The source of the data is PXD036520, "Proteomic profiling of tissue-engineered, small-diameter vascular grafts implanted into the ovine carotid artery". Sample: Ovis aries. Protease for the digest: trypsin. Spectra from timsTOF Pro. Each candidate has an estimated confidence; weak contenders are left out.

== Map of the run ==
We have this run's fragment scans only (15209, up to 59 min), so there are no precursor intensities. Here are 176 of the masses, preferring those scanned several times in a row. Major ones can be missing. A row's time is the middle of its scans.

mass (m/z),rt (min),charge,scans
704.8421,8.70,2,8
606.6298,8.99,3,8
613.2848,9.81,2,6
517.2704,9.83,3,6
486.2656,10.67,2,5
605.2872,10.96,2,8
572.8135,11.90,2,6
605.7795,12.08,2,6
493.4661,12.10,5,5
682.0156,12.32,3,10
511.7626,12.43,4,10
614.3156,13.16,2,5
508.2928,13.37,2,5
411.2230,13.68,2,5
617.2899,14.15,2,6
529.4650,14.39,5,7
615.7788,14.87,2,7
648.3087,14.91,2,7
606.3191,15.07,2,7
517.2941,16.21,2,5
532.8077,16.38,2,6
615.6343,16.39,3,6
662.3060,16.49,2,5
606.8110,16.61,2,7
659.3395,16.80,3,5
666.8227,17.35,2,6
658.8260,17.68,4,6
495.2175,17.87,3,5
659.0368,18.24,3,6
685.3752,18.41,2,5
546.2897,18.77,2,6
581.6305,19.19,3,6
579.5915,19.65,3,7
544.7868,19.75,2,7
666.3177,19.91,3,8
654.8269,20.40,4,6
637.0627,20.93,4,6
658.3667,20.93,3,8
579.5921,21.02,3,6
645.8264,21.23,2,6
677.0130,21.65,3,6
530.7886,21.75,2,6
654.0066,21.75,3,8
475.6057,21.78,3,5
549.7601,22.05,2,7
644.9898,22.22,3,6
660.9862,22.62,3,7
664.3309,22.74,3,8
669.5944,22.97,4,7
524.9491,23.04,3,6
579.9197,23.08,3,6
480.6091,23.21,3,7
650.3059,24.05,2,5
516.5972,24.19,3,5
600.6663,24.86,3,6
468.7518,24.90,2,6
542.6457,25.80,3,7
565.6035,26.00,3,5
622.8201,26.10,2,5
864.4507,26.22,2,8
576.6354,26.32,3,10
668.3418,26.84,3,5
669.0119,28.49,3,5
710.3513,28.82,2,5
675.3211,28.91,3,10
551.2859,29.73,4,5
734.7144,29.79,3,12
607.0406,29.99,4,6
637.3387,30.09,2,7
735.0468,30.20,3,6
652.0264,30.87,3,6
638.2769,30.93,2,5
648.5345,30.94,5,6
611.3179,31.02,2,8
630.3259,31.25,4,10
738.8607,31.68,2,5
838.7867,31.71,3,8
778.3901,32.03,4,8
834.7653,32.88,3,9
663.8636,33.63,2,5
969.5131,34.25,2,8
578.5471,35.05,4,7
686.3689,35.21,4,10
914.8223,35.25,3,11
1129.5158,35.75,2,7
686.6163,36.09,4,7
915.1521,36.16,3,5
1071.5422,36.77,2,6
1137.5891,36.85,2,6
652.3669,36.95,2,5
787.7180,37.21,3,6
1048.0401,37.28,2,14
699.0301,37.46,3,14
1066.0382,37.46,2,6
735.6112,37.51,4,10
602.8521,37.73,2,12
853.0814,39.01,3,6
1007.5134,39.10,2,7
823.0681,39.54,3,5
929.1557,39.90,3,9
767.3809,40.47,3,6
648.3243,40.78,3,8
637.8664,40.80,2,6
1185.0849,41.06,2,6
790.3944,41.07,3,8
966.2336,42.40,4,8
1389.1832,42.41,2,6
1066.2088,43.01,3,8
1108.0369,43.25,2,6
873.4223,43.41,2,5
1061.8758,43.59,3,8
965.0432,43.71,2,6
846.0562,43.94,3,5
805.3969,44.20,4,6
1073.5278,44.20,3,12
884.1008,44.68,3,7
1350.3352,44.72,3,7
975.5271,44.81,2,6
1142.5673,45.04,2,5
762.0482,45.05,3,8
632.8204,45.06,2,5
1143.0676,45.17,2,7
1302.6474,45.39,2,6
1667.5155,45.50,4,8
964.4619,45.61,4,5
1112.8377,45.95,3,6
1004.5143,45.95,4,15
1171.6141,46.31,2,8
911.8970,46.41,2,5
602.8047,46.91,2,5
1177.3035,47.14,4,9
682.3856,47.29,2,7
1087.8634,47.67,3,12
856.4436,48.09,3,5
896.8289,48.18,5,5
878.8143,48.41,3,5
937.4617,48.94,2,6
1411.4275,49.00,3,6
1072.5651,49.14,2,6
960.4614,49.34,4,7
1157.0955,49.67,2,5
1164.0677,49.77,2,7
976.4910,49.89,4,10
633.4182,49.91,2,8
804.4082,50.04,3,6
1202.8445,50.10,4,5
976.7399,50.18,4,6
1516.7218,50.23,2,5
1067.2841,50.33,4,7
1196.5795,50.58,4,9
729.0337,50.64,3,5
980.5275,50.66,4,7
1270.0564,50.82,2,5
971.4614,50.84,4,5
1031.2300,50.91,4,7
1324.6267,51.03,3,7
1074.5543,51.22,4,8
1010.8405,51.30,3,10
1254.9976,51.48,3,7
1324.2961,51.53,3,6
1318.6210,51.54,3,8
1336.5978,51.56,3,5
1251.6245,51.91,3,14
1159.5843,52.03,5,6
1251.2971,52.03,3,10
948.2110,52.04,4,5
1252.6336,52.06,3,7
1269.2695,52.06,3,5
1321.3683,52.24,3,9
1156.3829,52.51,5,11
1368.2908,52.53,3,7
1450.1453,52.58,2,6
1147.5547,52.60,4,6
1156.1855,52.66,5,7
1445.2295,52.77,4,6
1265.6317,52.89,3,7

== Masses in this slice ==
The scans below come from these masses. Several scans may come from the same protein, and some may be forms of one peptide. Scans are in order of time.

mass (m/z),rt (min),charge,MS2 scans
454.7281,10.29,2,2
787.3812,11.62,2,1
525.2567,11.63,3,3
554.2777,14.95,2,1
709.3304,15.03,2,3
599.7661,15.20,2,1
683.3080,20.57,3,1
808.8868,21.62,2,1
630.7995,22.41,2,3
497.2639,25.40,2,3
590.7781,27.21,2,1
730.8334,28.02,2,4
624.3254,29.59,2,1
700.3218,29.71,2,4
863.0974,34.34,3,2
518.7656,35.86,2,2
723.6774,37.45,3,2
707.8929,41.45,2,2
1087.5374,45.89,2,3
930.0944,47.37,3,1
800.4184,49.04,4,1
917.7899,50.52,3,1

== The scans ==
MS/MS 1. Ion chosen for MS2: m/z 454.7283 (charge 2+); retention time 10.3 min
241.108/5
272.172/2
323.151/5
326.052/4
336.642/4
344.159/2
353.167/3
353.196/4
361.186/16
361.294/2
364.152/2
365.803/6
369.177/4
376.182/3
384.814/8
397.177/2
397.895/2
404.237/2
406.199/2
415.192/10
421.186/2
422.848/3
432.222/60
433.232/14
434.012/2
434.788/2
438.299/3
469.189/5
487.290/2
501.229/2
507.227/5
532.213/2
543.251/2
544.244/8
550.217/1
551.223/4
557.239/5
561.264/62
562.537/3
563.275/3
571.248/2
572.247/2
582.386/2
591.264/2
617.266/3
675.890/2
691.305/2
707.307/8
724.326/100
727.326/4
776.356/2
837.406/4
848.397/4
Peak assignments: 361.186 (y3), 432.222 (y4), 561.264 (y5), 724.326 (y6), 837.406 (y7), 344.159 (y3-NH3), 415.192 (y4-NH3), 543.251 (y5-H2O), 544.244 (y5-NH3), 707.307 (y6-NH3), 364.152 (int YEA), 406.199 (int LYE)
Proposed peptides:
* ALYEAGER, near certain
Protein: Annexin A1 (ANXA1, A0AC11BLS4)

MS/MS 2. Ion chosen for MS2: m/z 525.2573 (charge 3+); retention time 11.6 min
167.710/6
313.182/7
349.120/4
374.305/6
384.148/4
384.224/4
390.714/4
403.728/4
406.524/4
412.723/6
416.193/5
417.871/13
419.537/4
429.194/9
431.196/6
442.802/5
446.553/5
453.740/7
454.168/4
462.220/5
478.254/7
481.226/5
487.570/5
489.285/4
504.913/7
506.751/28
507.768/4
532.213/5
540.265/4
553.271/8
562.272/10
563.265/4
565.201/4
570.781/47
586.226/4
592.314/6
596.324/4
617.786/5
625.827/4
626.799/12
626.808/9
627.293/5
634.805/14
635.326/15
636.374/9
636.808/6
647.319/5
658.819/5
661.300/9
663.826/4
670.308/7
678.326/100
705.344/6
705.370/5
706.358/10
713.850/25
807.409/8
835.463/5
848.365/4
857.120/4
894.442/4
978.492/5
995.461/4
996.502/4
Peak assignments: 489.285 (y4), 412.723 (y7++), 506.751 (y9++), 570.781 (y10++), 634.805 (y11++), 678.326 (y12++), 713.850 (y13++), 562.272 (b5), 635.326 (y5-NH3), 705.370 (y6-H2O), 706.358 (y6-NH3), 807.409 (y7-NH3), 995.461 (y9-NH3), 705.344 (y13-NH3++), 416.193 (b4-H2O)
Proposed peptides:
* FASQQGMTAYGTRR, near certain
Protein: Calponin-1 (CNN1, Q7YRL2)

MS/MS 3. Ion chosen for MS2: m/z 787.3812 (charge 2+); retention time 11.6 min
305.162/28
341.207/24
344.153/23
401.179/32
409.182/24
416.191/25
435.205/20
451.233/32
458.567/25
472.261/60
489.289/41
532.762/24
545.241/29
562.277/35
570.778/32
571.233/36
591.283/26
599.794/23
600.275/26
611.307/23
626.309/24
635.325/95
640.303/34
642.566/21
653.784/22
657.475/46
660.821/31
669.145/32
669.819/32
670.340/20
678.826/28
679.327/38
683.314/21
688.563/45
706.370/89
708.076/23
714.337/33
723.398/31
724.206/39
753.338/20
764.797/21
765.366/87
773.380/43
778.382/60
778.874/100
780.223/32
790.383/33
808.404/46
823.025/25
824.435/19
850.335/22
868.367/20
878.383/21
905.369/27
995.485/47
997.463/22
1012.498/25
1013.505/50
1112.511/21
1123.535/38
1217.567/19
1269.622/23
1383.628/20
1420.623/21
Peak assignments: 489.289 (y4), 824.435 (y7), 1012.498 (y9), 570.778 (y10++), 472.261 (y4-NH3), 635.325 (y5-NH3), 1123.535 (y10-NH3), 669.819 (y12-NH3++), 416.191 (b4-H2O), 344.153 (int SQQ), 401.179 (int SQQG)
Proposed peptides:
* FASQQGMTAYGTRR, very likely
Protein: Calponin-1 (CNN1, Q7YRL2)

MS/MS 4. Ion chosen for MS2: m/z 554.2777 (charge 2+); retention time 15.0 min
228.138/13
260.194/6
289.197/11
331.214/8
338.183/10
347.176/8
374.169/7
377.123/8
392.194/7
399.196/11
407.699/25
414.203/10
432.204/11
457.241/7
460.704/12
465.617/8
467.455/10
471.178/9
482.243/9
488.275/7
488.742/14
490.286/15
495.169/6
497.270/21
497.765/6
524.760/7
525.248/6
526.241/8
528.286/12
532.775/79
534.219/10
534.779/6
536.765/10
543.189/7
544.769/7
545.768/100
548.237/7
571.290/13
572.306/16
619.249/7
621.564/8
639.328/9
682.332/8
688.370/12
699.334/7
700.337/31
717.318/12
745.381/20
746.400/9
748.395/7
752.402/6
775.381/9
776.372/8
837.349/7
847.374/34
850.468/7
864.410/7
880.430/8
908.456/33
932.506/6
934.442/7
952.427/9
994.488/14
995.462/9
Peak assignments: nothing assigned
Proposed peptides: no peptide assigned

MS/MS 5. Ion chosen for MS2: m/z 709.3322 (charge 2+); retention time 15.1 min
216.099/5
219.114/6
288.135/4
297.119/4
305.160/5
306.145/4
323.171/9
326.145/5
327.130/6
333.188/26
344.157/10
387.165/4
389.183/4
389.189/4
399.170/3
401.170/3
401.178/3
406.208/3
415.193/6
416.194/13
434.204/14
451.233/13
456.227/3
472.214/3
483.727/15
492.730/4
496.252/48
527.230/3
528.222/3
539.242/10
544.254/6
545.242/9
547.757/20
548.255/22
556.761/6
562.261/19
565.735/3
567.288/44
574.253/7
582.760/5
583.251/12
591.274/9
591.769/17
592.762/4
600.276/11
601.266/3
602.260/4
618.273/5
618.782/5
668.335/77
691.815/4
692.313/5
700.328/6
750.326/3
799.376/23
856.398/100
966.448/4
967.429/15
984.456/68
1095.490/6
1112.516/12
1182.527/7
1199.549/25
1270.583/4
Against scan 3, the neutral mass is about 156.10 Da lighter. Shifted by that mass, divided by the ion's charge: scan 3's y4 to 333.188 (y3 here), y7 to 668.335 (y6 here), y9 to 856.398 (y8 here), y10++ to 492.730 (y9++ here).
Peak assignments: 333.188 (y3), 496.252 (y4), 567.288 (y5), 668.335 (y6), 799.376 (y7), 856.398 (y8), 984.456 (y9), 492.730 (y9++), 1112.516 (y10), 556.761 (y10++), 1199.549 (y11), 600.276 (y11++), 1270.583 (y12), 219.114 (b2), 306.145 (b3), 434.204 (b4), 562.261 (b5), 750.326 (b7), 966.448 (y9-H2O), 967.429 (y9-NH3), 483.727 (y9-H2O++), 1095.490 (y10-NH3), 547.757 (y10-H2O++), 1182.527 (y11-NH3), 591.274 (y11-H2O++), 591.769 (y11-NH3++), 288.135 (b3-H2O), 416.194 (b4-H2O), 544.254 (b5-H2O), 601.266 (b6-H2O), 602.260 (b6-NH3), 406.208 (a4), 700.328 (parent-H2O++), 216.099 (int SQ), 326.145 (int SQQ-H2O), 344.157 (int SQQ), 401.178 (int SQQG), 415.193 (int ASQQ), 548.255 (y10-H2O++ iso1)
Proposed peptides:
* FASQQGMTAYGTR, near certain
Protein: Calponin-1 (CNN1, Q7YRL2)

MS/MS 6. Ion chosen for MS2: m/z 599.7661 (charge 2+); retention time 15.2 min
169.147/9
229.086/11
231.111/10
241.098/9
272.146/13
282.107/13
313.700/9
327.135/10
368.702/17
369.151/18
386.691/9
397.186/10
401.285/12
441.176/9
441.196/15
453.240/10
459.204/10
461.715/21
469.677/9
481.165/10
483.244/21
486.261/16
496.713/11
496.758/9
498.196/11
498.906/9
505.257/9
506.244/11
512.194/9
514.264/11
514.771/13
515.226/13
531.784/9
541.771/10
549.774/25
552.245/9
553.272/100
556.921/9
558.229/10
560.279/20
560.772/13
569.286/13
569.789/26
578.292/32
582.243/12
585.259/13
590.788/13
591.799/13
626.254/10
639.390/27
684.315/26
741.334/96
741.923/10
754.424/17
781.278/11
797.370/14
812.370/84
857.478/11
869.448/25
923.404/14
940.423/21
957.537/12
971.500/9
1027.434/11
Peak assignments: 684.315 (y5), 812.370 (y6), 940.423 (y7), 515.226 (b4), 923.404 (y7-NH3), 461.715 (y7-H2O++), 369.151 (b3-H2O), 498.196 (b4-NH3), 626.254 (b5-NH3), 231.111 (a2)
Proposed peptides:
* (carb)-NTQQQMSYR, long shot
Protein: Uncharacterized protein (JEQ12_011743, A0A6P3EFX0), if the peptide is right

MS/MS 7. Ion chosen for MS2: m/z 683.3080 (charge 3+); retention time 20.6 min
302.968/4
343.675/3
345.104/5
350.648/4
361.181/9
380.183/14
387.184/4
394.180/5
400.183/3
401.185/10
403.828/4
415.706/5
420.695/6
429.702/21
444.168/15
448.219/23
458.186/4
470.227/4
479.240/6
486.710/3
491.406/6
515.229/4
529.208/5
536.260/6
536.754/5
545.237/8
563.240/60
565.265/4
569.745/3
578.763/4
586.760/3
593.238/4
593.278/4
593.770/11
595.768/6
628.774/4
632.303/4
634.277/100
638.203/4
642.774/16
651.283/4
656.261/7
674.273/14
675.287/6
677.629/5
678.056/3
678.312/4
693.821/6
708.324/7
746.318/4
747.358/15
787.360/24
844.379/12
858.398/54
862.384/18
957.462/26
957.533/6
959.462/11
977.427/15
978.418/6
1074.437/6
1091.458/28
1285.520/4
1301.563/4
Peak assignments: 361.181 (y3), 448.219 (y4), 563.240 (y5), 634.277 (y6), 747.358 (y7), 862.384 (y8), 977.427 (y9), 1091.458 (y10), 595.768 (y11++), 545.237 (b5), 674.273 (b6), 787.360 (b7), 394.180 (b7++), 858.398 (b8), 429.702 (b8++), 957.462 (b9), 479.240 (b9++), 536.260 (b10++), 593.770 (b11++), 1301.563 (b12), 651.283 (b12++), 844.379 (b16++), 1074.437 (y10-NH3), 586.760 (y11-H2O++), 656.261 (b6-H2O), 420.695 (b8-H2O++), 470.227 (b9-H2O++), 642.774 (b12-NH3++), 677.629 (parent-NH3+++), 345.104 (int NDD), 400.183 (int AVND), 458.186 (int NDDL)
Proposed peptides:
* GDRSEELAVNDDLADSDAR, near certain
Protein: Annexin A1 (ANXA1, A0AC11BLS4)

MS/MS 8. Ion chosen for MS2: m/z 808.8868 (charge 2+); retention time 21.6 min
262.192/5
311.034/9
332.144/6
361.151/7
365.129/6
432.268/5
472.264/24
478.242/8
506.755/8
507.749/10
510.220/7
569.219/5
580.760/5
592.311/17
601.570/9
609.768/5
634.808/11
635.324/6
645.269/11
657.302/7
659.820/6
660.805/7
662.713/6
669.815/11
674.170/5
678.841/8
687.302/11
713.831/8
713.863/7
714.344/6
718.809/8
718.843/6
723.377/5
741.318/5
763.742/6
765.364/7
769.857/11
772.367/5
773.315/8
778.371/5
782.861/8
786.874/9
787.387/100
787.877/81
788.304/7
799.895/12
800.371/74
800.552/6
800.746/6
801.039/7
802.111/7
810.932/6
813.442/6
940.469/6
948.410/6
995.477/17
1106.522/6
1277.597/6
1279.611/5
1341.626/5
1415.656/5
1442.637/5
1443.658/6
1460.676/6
Peak assignments: 432.268 (y3), 723.377 (y6), 478.242 (y8++), 506.755 (y9++), 634.808 (y11++), 1442.637 (b13), 472.264 (y4-NH3), 635.324 (y5-NH3), 995.477 (y9-NH3), 669.815 (y12-NH3++), 645.269 (b6-NH3), 800.371 (parent-NH3++), 361.151 (int GMTA)
Proposed peptides:
* (carb)-FASQQGMTAYGTRR, long shot
Protein: Calponin-1 (CNN1, Q7YRL2), if the peptide is right

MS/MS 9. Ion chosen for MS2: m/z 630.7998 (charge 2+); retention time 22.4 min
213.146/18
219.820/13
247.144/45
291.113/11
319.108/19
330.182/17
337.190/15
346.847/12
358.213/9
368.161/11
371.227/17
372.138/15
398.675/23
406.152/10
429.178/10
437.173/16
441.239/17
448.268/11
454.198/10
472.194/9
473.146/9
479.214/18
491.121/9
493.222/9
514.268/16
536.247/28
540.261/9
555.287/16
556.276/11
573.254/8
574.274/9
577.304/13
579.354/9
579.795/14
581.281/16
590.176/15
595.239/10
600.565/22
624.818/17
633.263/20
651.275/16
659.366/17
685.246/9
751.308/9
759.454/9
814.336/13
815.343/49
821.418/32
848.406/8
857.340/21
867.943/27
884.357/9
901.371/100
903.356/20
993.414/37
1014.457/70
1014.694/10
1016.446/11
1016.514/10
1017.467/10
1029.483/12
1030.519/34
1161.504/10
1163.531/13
Peak assignments: 536.247 (y5), 651.275 (y6), 814.336 (y7), 901.371 (y8), 1014.457 (y9), 247.144 (b2), 358.213 (y4-H2O), 633.263 (y6-H2O), 319.108 (int C(cam)GT), 479.214 (int LSYD)
Proposed peptides:
* VFLSYDC(cam)GTAK, near certain
Protein: Uncharacterized protein (A0AC11D5H0)

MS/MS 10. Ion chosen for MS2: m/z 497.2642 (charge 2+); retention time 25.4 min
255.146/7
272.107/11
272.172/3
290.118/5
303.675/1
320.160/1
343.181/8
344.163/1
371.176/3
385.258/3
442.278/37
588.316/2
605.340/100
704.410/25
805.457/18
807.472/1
Peak assignments: 272.172 (y2), 385.258 (y3), 442.278 (y4), 605.340 (y5), 704.410 (y6), 805.457 (y7), 290.118 (b3), 255.146 (y2-NH3), 588.316 (y5-NH3), 272.107 (b3-H2O), 371.176 (b4-H2O), 320.160 (int VYG)
Proposed peptides:
* GMTVYGLPR, near certain
Protein: Calponin-1 (CNN1, Q7YRL2)

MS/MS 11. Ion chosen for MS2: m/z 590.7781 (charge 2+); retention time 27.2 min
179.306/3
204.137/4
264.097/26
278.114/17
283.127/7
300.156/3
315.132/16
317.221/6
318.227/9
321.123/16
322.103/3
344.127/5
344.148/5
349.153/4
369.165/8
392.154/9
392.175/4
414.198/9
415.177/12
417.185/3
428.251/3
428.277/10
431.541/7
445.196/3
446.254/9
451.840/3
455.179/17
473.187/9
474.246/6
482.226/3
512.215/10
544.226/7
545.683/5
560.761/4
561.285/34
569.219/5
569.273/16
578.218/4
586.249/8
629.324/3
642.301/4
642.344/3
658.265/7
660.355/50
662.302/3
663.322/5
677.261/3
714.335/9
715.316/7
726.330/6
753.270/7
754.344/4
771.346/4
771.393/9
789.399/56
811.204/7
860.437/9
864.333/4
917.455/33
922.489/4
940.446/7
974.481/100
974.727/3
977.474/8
Peak assignments: 204.137 (y2), 317.221 (y3), 446.254 (y4), 561.285 (y5), 660.355 (y6), 789.399 (y7), 860.437 (y8), 917.455 (y9), 974.481 (y10), 264.097 (b2), 321.123 (b3), 392.154 (b4), 864.333 (b8), 428.251 (y4-H2O), 642.344 (y6-H2O), 771.393 (y7-H2O), 300.156 (int AEV), 315.132 (int GGAE), 344.148 (int EVD), 473.187 (int EVDE)
Proposed peptides:
* (carb)-YGGAEVDELGK, very likely
Protein: Phosphatidylethanolamine-binding protein 1 (JEQ12_007311, A0A6P7D8S1)

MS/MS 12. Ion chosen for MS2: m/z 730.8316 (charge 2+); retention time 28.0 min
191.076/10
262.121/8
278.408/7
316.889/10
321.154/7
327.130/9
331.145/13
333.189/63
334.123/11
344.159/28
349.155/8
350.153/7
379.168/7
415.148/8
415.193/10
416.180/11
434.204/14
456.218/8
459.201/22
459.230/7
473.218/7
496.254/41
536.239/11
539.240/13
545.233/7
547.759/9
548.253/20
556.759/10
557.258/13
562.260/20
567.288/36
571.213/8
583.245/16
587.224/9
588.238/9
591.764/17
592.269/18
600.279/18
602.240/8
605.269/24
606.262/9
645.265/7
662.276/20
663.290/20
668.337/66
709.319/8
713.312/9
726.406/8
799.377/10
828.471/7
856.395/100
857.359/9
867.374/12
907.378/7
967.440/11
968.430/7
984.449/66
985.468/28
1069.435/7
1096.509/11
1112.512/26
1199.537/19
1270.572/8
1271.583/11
Relative to scan 5, the neutral mass is about 43.00 Da heavier. Recurring here: scan 5's y7, y8, y9, y10, y10++, y11, y11++ and y12. Moved by the same mass: that scan's b5 to 605.269.
Peak assignments: 333.189 (y3), 496.254 (y4), 567.288 (y5), 668.337 (y6), 799.377 (y7), 856.395 (y8), 984.449 (y9), 1112.512 (y10), 556.759 (y10++), 1199.537 (y11), 600.279 (y11++), 1270.572 (y12), 262.121 (b2), 349.155 (b3), 605.269 (b5), 662.276 (b6), 967.440 (y9-NH3), 547.759 (y10-H2O++), 548.253 (y10-NH3++), 591.764 (y11-NH3++), 331.145 (b3-H2O), 459.201 (b4-H2O), 588.238 (b5-NH3), 645.265 (b6-NH3), 321.154 (a3), 344.159 (int SQQ), 415.193 (int ASQQ), 557.258 (y10++ iso1), 592.269 (y11-NH3++ iso1), 1271.583 (y12 iso1)
Proposed peptides:
* (carb)-FASQQGMTAYGTR, likely
Protein: Calponin-1 (CNN1, Q7YRL2), if the peptide is right

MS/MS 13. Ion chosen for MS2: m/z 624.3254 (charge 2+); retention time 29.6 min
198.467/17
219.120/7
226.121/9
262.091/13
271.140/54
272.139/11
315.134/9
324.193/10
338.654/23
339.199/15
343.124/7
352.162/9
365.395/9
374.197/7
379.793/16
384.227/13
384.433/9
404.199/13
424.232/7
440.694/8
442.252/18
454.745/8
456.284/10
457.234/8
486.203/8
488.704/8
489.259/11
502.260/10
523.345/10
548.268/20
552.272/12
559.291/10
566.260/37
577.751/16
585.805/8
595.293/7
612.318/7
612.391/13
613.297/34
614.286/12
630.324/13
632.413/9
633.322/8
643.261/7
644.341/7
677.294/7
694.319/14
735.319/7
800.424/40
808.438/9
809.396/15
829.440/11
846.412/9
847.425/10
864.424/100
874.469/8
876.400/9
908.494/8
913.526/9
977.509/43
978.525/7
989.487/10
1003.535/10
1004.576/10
Peak assignments: 566.260 (y5), 694.319 (y6), 864.424 (y8), 977.509 (y9), 489.259 (y9++), 271.140 (b2), 384.227 (b3), 502.260 (y5-CH4SO), 630.324 (y6-CH4SO), 677.294 (y6-NH3), 338.654 (y6-H2O++), 800.424 (y8-CH4SO), 846.412 (y8-H2O)
Proposed peptides:
* (carb)-NIIGLQM(ox)GTNK, very likely
Protein: Calponin-1 (CNN1, Q7YRL2)

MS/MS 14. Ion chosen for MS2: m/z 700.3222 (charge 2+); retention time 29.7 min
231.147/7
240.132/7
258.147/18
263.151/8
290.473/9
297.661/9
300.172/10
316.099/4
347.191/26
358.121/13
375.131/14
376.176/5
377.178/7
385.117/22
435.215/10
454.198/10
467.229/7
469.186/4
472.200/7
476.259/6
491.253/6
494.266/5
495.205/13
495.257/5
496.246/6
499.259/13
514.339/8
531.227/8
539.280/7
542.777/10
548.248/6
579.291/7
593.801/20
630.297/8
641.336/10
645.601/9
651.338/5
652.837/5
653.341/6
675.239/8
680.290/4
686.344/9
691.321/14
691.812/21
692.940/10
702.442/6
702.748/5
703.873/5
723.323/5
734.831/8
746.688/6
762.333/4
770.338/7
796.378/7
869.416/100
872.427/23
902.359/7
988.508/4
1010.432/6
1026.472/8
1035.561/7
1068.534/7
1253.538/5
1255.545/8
Peak assignments: 347.191 (y3), 494.266 (y4), 641.336 (y5), 869.416 (y7), 435.215 (y7++), 499.259 (y8++), 542.777 (y9++), 316.099 (b3), 531.227 (b5), 1253.538 (b11), 258.147 (y2-H2O), 476.259 (y4-H2O), 385.117 (b4-H2O), 691.321 (parent-H2O++), 691.812 (parent-NH3++), 723.323 (int PMFFAE)
Proposed peptides:
* C(pyrocam)ATSKPMFFAEK, likely
Protein: Annexin A1 (ANXA1, A0AC11BLS4), if the peptide is right

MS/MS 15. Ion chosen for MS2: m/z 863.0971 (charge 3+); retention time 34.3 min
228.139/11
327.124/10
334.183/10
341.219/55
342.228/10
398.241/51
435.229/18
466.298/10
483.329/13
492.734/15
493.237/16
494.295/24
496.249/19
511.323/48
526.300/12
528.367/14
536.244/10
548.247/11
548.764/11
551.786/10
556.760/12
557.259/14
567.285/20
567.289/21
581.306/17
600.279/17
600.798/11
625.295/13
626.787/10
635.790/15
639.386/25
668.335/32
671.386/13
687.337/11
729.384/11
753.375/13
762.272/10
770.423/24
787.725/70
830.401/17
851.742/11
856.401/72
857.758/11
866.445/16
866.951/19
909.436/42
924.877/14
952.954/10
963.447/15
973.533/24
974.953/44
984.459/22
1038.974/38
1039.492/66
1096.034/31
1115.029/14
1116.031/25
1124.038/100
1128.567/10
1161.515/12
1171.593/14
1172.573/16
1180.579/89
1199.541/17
Relative to scan 5, this peptide measures about 1169.62 Da heavier. Recurring here: scan 5's y5, y6, y8, y9, y9++, y10++, y11 and y11++.
Peak assignments: 496.249 (y4), 567.289 (y5), 668.335 (y6), 856.401 (y8), 984.459 (y9), 492.734 (y9++), 556.760 (y10++), 1199.541 (y11), 600.279 (y11++), 635.790 (y12++), 830.401 (y15++), 909.436 (y17++), 974.953 (y18++), 1038.974 (y19++), 1124.038 (y21++), 1180.579 (y22++), 228.139 (b2), 341.219 (b3), 398.241 (b4), 511.323 (b5), 639.386 (b6), 770.423 (b7), 866.445 (b16++), 548.247 (y10-NH3++), 626.787 (y12-H2O++), 1115.029 (y21-H2O++), 494.295 (b5-NH3), 729.384 (b14-H2O++), 483.329 (a5), 493.237 (y9++ iso1), 557.259 (y10++ iso1), 866.951 (b16++ iso1)
Proposed peptides:
* NIIGLQMGTNKFASQQGMTAYGTR, near certain
Protein: Calponin-1 (CNN1, Q7YRL2)

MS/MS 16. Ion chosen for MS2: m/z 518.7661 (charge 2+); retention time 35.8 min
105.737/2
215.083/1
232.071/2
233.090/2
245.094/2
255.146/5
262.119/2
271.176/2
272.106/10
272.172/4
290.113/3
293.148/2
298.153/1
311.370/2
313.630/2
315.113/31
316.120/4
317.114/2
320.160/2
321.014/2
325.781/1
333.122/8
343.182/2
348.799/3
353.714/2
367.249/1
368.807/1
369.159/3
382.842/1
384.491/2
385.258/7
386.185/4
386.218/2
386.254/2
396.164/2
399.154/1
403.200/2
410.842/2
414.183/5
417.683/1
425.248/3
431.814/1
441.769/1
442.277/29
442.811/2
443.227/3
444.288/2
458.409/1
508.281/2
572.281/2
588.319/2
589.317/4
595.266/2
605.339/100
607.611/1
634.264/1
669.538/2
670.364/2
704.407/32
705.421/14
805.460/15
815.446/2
Compared with scan 10, this peptide measures about 43.00 Da heavier. The peaks in common include that scan's y2, y3, y4, y5, y6 and y7. Moved by the same mass: scan 10's b3 to 333.122.
Peak assignments: 272.172 (y2), 385.258 (y3), 442.277 (y4), 605.339 (y5), 704.407 (y6), 805.460 (y7), 232.071 (b2), 333.122 (b3), 255.146 (y2-NH3), 425.248 (y4-NH3), 588.319 (y5-NH3), 315.113 (b3-H2O), 414.183 (b4-H2O), 634.264 (b6-H2O), 320.160 (int VYG)
Proposed peptides:
* (carb)-GMTVYGLPR, very likely
Protein: Calponin-1 (CNN1, Q7YRL2)

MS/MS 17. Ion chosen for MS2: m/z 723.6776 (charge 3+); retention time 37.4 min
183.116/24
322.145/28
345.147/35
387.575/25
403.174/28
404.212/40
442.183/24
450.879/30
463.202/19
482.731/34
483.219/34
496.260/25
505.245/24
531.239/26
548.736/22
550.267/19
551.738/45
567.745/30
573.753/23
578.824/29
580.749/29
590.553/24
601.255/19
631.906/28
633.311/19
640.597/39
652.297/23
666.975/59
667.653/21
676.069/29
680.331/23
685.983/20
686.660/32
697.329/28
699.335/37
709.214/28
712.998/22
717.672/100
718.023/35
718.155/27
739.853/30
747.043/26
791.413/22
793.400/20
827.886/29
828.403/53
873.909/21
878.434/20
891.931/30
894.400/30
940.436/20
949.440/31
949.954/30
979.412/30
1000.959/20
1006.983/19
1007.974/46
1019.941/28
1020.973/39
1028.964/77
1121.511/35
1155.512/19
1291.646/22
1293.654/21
Peak assignments: 550.267 (y5), 791.413 (y7), 878.434 (y8), 496.260 (y9++), 1291.646 (y12), 827.886 (y15++), 891.931 (y16++), 949.440 (y17++), 666.975 (y18+++), 685.983 (y19+++), 940.436 (y17-H2O++), 1019.941 (y19-NH3++), 717.672 (parent-H2O+++)
Proposed peptides:
* LGTDQPLDQATISLQMGTNK and a calcium ion in place of two protons (+37.947 Da), position not fixed by the fragments, toss-up
Protein: Calponin-1 (CNN1, Q7YRL2), if the peptide is right

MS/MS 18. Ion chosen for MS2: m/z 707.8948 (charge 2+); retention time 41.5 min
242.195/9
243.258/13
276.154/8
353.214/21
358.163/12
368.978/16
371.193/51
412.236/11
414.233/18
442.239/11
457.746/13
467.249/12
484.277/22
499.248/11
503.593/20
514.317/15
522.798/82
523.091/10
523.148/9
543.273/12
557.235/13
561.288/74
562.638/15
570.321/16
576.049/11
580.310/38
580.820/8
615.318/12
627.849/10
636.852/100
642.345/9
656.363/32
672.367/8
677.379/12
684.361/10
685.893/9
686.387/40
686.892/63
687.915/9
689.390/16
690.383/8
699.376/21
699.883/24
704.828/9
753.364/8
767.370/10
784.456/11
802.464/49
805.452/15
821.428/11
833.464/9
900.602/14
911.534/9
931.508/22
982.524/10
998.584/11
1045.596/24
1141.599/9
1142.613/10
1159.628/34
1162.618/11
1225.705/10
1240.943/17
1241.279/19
Peak assignments: 276.154 (y2), 561.288 (y5), 689.390 (y6), 802.464 (y7), 931.508 (y8), 522.798 (y9++), 1159.628 (y10), 580.310 (y10++), 636.852 (y11++), 371.193 (b3), 484.277 (b4), 911.534 (b8), 570.321 (b10++), 543.273 (y5-H2O), 672.367 (y6-NH3), 784.456 (y7-H2O), 457.746 (y8-NH3++), 1141.599 (y10-H2O), 1142.613 (y10-NH3), 627.849 (y11-H2O++), 699.376 (parent-NH3++), 358.163 (int DLE), 414.233 (int LKGD), 699.883 (parent-NH3++ iso1)
Proposed peptides:
* (carb)-VLDLELKGDIEK, very likely
Protein: Annexin A1 (ANXA1, A0AC11BLS4)

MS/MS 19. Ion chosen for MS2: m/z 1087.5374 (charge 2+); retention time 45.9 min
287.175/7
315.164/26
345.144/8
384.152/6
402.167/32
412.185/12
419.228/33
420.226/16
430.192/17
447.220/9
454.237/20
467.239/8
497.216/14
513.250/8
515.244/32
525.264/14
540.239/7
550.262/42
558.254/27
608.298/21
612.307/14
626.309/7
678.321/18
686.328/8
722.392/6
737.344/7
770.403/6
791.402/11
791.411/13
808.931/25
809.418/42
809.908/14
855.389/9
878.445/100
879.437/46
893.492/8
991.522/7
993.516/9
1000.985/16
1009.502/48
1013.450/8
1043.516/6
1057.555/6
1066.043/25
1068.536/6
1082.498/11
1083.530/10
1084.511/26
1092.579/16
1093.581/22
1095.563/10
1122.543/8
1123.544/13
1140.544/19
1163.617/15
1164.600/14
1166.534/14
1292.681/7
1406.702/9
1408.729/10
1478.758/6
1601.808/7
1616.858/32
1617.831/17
Peak assignments: 419.228 (y4), 550.262 (y5), 678.321 (y6), 791.411 (y7), 878.445 (y8), 991.522 (y9), 1092.579 (y10), 1163.617 (y11), 1406.702 (y13), 1616.858 (y15), 808.931 (y15++), 1009.502 (y19++), 315.164 (b3), 430.192 (b4), 558.254 (b5), 1082.498 (b10), 1000.985 (y19-NH3++), 412.185 (b4-H2O), 540.239 (b5-H2O), 1166.534 (b11-NH3), 1478.758 (b14-H2O), 287.175 (a3), 345.144 (int TDQ), 402.167 (int GTDQ)
Proposed peptides:
* (carb)-LGTDQPLDQATISLQMGTNK, very likely
Protein: Calponin-1 (CNN1, Q7YRL2)

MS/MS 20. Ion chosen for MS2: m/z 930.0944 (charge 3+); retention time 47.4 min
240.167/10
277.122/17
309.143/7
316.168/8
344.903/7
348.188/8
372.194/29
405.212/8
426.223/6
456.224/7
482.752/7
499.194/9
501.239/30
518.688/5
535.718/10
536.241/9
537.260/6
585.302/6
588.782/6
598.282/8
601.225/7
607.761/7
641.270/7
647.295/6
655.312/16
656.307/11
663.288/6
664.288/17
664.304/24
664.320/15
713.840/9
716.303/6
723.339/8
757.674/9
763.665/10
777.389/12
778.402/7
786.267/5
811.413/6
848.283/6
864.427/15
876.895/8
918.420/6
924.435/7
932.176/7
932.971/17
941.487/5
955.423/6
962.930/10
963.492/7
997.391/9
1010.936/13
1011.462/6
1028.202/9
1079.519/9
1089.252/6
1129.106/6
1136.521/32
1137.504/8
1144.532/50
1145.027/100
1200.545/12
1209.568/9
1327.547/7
Peak assignments: 348.188 (y3), 405.212 (y4), 536.241 (y5), 664.304 (y6), 777.389 (y7), 864.427 (y8), 963.492 (y9), 1010.936 (y18++), 1144.532 (y21++), 372.194 (b3), 501.239 (b4), 598.282 (b5), 655.312 (b6), 962.930 (b17++), 647.295 (y6-NH3), 1200.545 (y22-NH3++), 924.435 (parent-NH3+++), 456.224 (int PGLGM), 1145.027 (y21++ iso1)
Proposed peptides:
* (pyro)-QIFEPGLGMEHC(cam)DTLNVSLQMGSNK, near certain
Protein: Calponin-1 (CNN1, Q7YRL2)

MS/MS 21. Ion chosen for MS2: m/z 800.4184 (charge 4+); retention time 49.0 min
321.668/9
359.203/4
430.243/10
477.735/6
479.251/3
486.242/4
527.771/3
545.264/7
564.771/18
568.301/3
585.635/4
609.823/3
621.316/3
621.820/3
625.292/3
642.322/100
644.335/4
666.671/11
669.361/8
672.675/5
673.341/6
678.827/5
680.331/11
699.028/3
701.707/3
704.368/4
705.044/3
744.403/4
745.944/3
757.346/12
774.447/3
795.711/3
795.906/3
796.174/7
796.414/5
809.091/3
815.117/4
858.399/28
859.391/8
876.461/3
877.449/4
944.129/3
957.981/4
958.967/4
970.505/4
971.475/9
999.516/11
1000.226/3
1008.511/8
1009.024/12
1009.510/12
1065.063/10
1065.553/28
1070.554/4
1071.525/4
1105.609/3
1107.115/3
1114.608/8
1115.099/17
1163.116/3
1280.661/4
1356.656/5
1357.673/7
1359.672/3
Peak assignments: 359.203 (y3), 430.243 (y4), 545.264 (y5), 642.322 (y6), 321.668 (y6++), 757.346 (y7), 858.399 (y8), 971.475 (y9), 486.242 (y9++), 1070.554 (y10), 669.361 (b6), 1071.525 (b9), 564.771 (b10++), 621.316 (b11++), 1356.656 (b12), 678.827 (b12++), 876.461 (b16++), 957.981 (b17++), 1008.511 (b18++), 672.675 (b18+++), 1065.063 (b19++), 1114.608 (b20++), 625.292 (y6-NH3), 477.735 (y9-NH3++), 970.505 (y18-H2O++), 999.516 (b18-H2O++), 795.906 (parent-H2O++++), 796.174 (parent-NH3++++), 621.820 (b11++ iso1)
Proposed peptides:
* NRPTSITWDGLDPGKLYTLVLTDPDAPSR, near certain
Protein: Phosphatidylethanolamine-binding protein 1 (JEQ12_007311, A0A6P7D8S1)

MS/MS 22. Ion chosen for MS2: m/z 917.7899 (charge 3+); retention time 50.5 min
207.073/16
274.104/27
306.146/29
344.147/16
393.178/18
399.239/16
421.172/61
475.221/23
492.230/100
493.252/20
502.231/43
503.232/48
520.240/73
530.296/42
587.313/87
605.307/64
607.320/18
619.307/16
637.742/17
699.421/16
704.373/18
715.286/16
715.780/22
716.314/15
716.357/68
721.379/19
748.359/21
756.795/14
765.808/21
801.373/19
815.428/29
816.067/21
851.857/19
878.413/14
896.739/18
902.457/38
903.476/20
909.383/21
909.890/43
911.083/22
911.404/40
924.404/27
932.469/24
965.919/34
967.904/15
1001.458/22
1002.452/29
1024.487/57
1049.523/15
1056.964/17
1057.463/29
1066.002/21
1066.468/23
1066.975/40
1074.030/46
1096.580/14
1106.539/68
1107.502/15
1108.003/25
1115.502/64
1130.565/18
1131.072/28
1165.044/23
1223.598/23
Peak assignments: 699.421 (y6), 721.379 (y12++), 1024.487 (y17++), 1074.030 (y18++), 1130.565 (y19++), 1223.598 (y20++), 816.067 (y20+++), 207.073 (b1), 306.146 (b2), 492.230 (b3), 605.307 (b4), 704.373 (b5), 1106.539 (b8-H2O), 1107.502 (b8-NH3), 1066.975 (b17-NH3++), 399.239 (int VWL), 421.172 (int YEQ), 520.240 (int VYEQ), 1131.072 (y19++ iso1)
Proposed peptides:
* (carb)-YVWLVYEQEGPLKC(cam)DEPILSNR, toss-up
Protein: Phosphatidylethanolamine-binding protein 1 (JEQ12_007311, A0A6P7D8S1), if the peptide is right

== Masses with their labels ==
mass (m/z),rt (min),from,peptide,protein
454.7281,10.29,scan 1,ALYEAGER,ANXA1
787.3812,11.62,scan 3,FASQQGMTAYGTRR,CNN1
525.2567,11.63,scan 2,FASQQGMTAYGTRR,CNN1
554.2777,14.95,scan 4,unknown,-
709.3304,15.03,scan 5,FASQQGMTAYGTR,CNN1
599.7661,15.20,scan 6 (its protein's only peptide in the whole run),(carb)-NTQQQMSYR (only a guess),"Uncharacterized protein (A0A6P3EFX0), if the peptide is right (rests on one peptide)"
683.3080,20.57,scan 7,GDRSEELAVNDDLADSDAR,ANXA1
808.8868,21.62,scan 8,(carb)-FASQQGMTAYGTRR (only a guess),"CNN1, if the peptide is right"
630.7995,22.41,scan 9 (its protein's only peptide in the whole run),VFLSYDC(cam)GTAK,Uncharacterized protein (A0AC11D5H0) (rests on one peptide)
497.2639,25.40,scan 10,GMTVYGLPR,CNN1
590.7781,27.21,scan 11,(carb)-YGGAEVDELGK,Phosphatidylethanolamine-binding protein 1 (A0A6P7D8S1)
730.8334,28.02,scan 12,(carb)-FASQQGMTAYGTR (uncertain),"CNN1, if the peptide is right"
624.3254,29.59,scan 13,(carb)-NIIGLQM(ox)GTNK,CNN1
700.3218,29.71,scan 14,C(pyrocam)ATSKPMFFAEK (uncertain),"ANXA1, if the peptide is right"
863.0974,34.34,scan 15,NIIGLQMGTNKFASQQGMTAYGTR,CNN1
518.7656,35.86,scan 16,(carb)-GMTVYGLPR,CNN1
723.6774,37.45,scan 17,"LGTDQPLDQATISLQMGTNK and a calcium ion in place of two protons (+37.947 Da), position not fixed by the fragments (only a guess)","CNN1, if the peptide is right"
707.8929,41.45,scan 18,(carb)-VLDLELKGDIEK,ANXA1
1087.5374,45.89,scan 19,(carb)-LGTDQPLDQATISLQMGTNK,CNN1
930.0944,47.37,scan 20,(pyro)-QIFEPGLGMEHC(cam)DTLNVSLQMGSNK,CNN1
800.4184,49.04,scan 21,NRPTSITWDGLDPGKLYTLVLTDPDAPSR,Phosphatidylethanolamine-binding protein 1 (A0A6P7D8S1)
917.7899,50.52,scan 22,(carb)-YVWLVYEQEGPLKC(cam)DEPILSNR (only a guess),"Phosphatidylethanolamine-binding protein 1 (A0A6P7D8S1), if the peptide is right"

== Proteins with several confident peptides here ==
- Scans 1, 7 and 18: 3 peptides of Annexin A1 (ANXA1, A0AC11BLS4). These scans cover residues 186-212 and 251-262 of its 346 residues. Scan 14 may belong here too.
- Scans 2, 3, 5, 10, 13, 15, 16, 19 and 20: 7 peptides of Calponin-1 (CNN1, Q7YRL2). These scans cover residues 162-186, 193-212, 227-251 and 257-265 of its 297 residues. Scans 8, 12 and 17 may belong here too.
- Scans 11 and 21: 2 peptides of Phosphatidylethanolamine-binding protein 1 (JEQ12_007311, A0A6P7D8S1). These scans cover residues 29-39 and 48-76 of its 187 residues. Scan 22 may belong here too.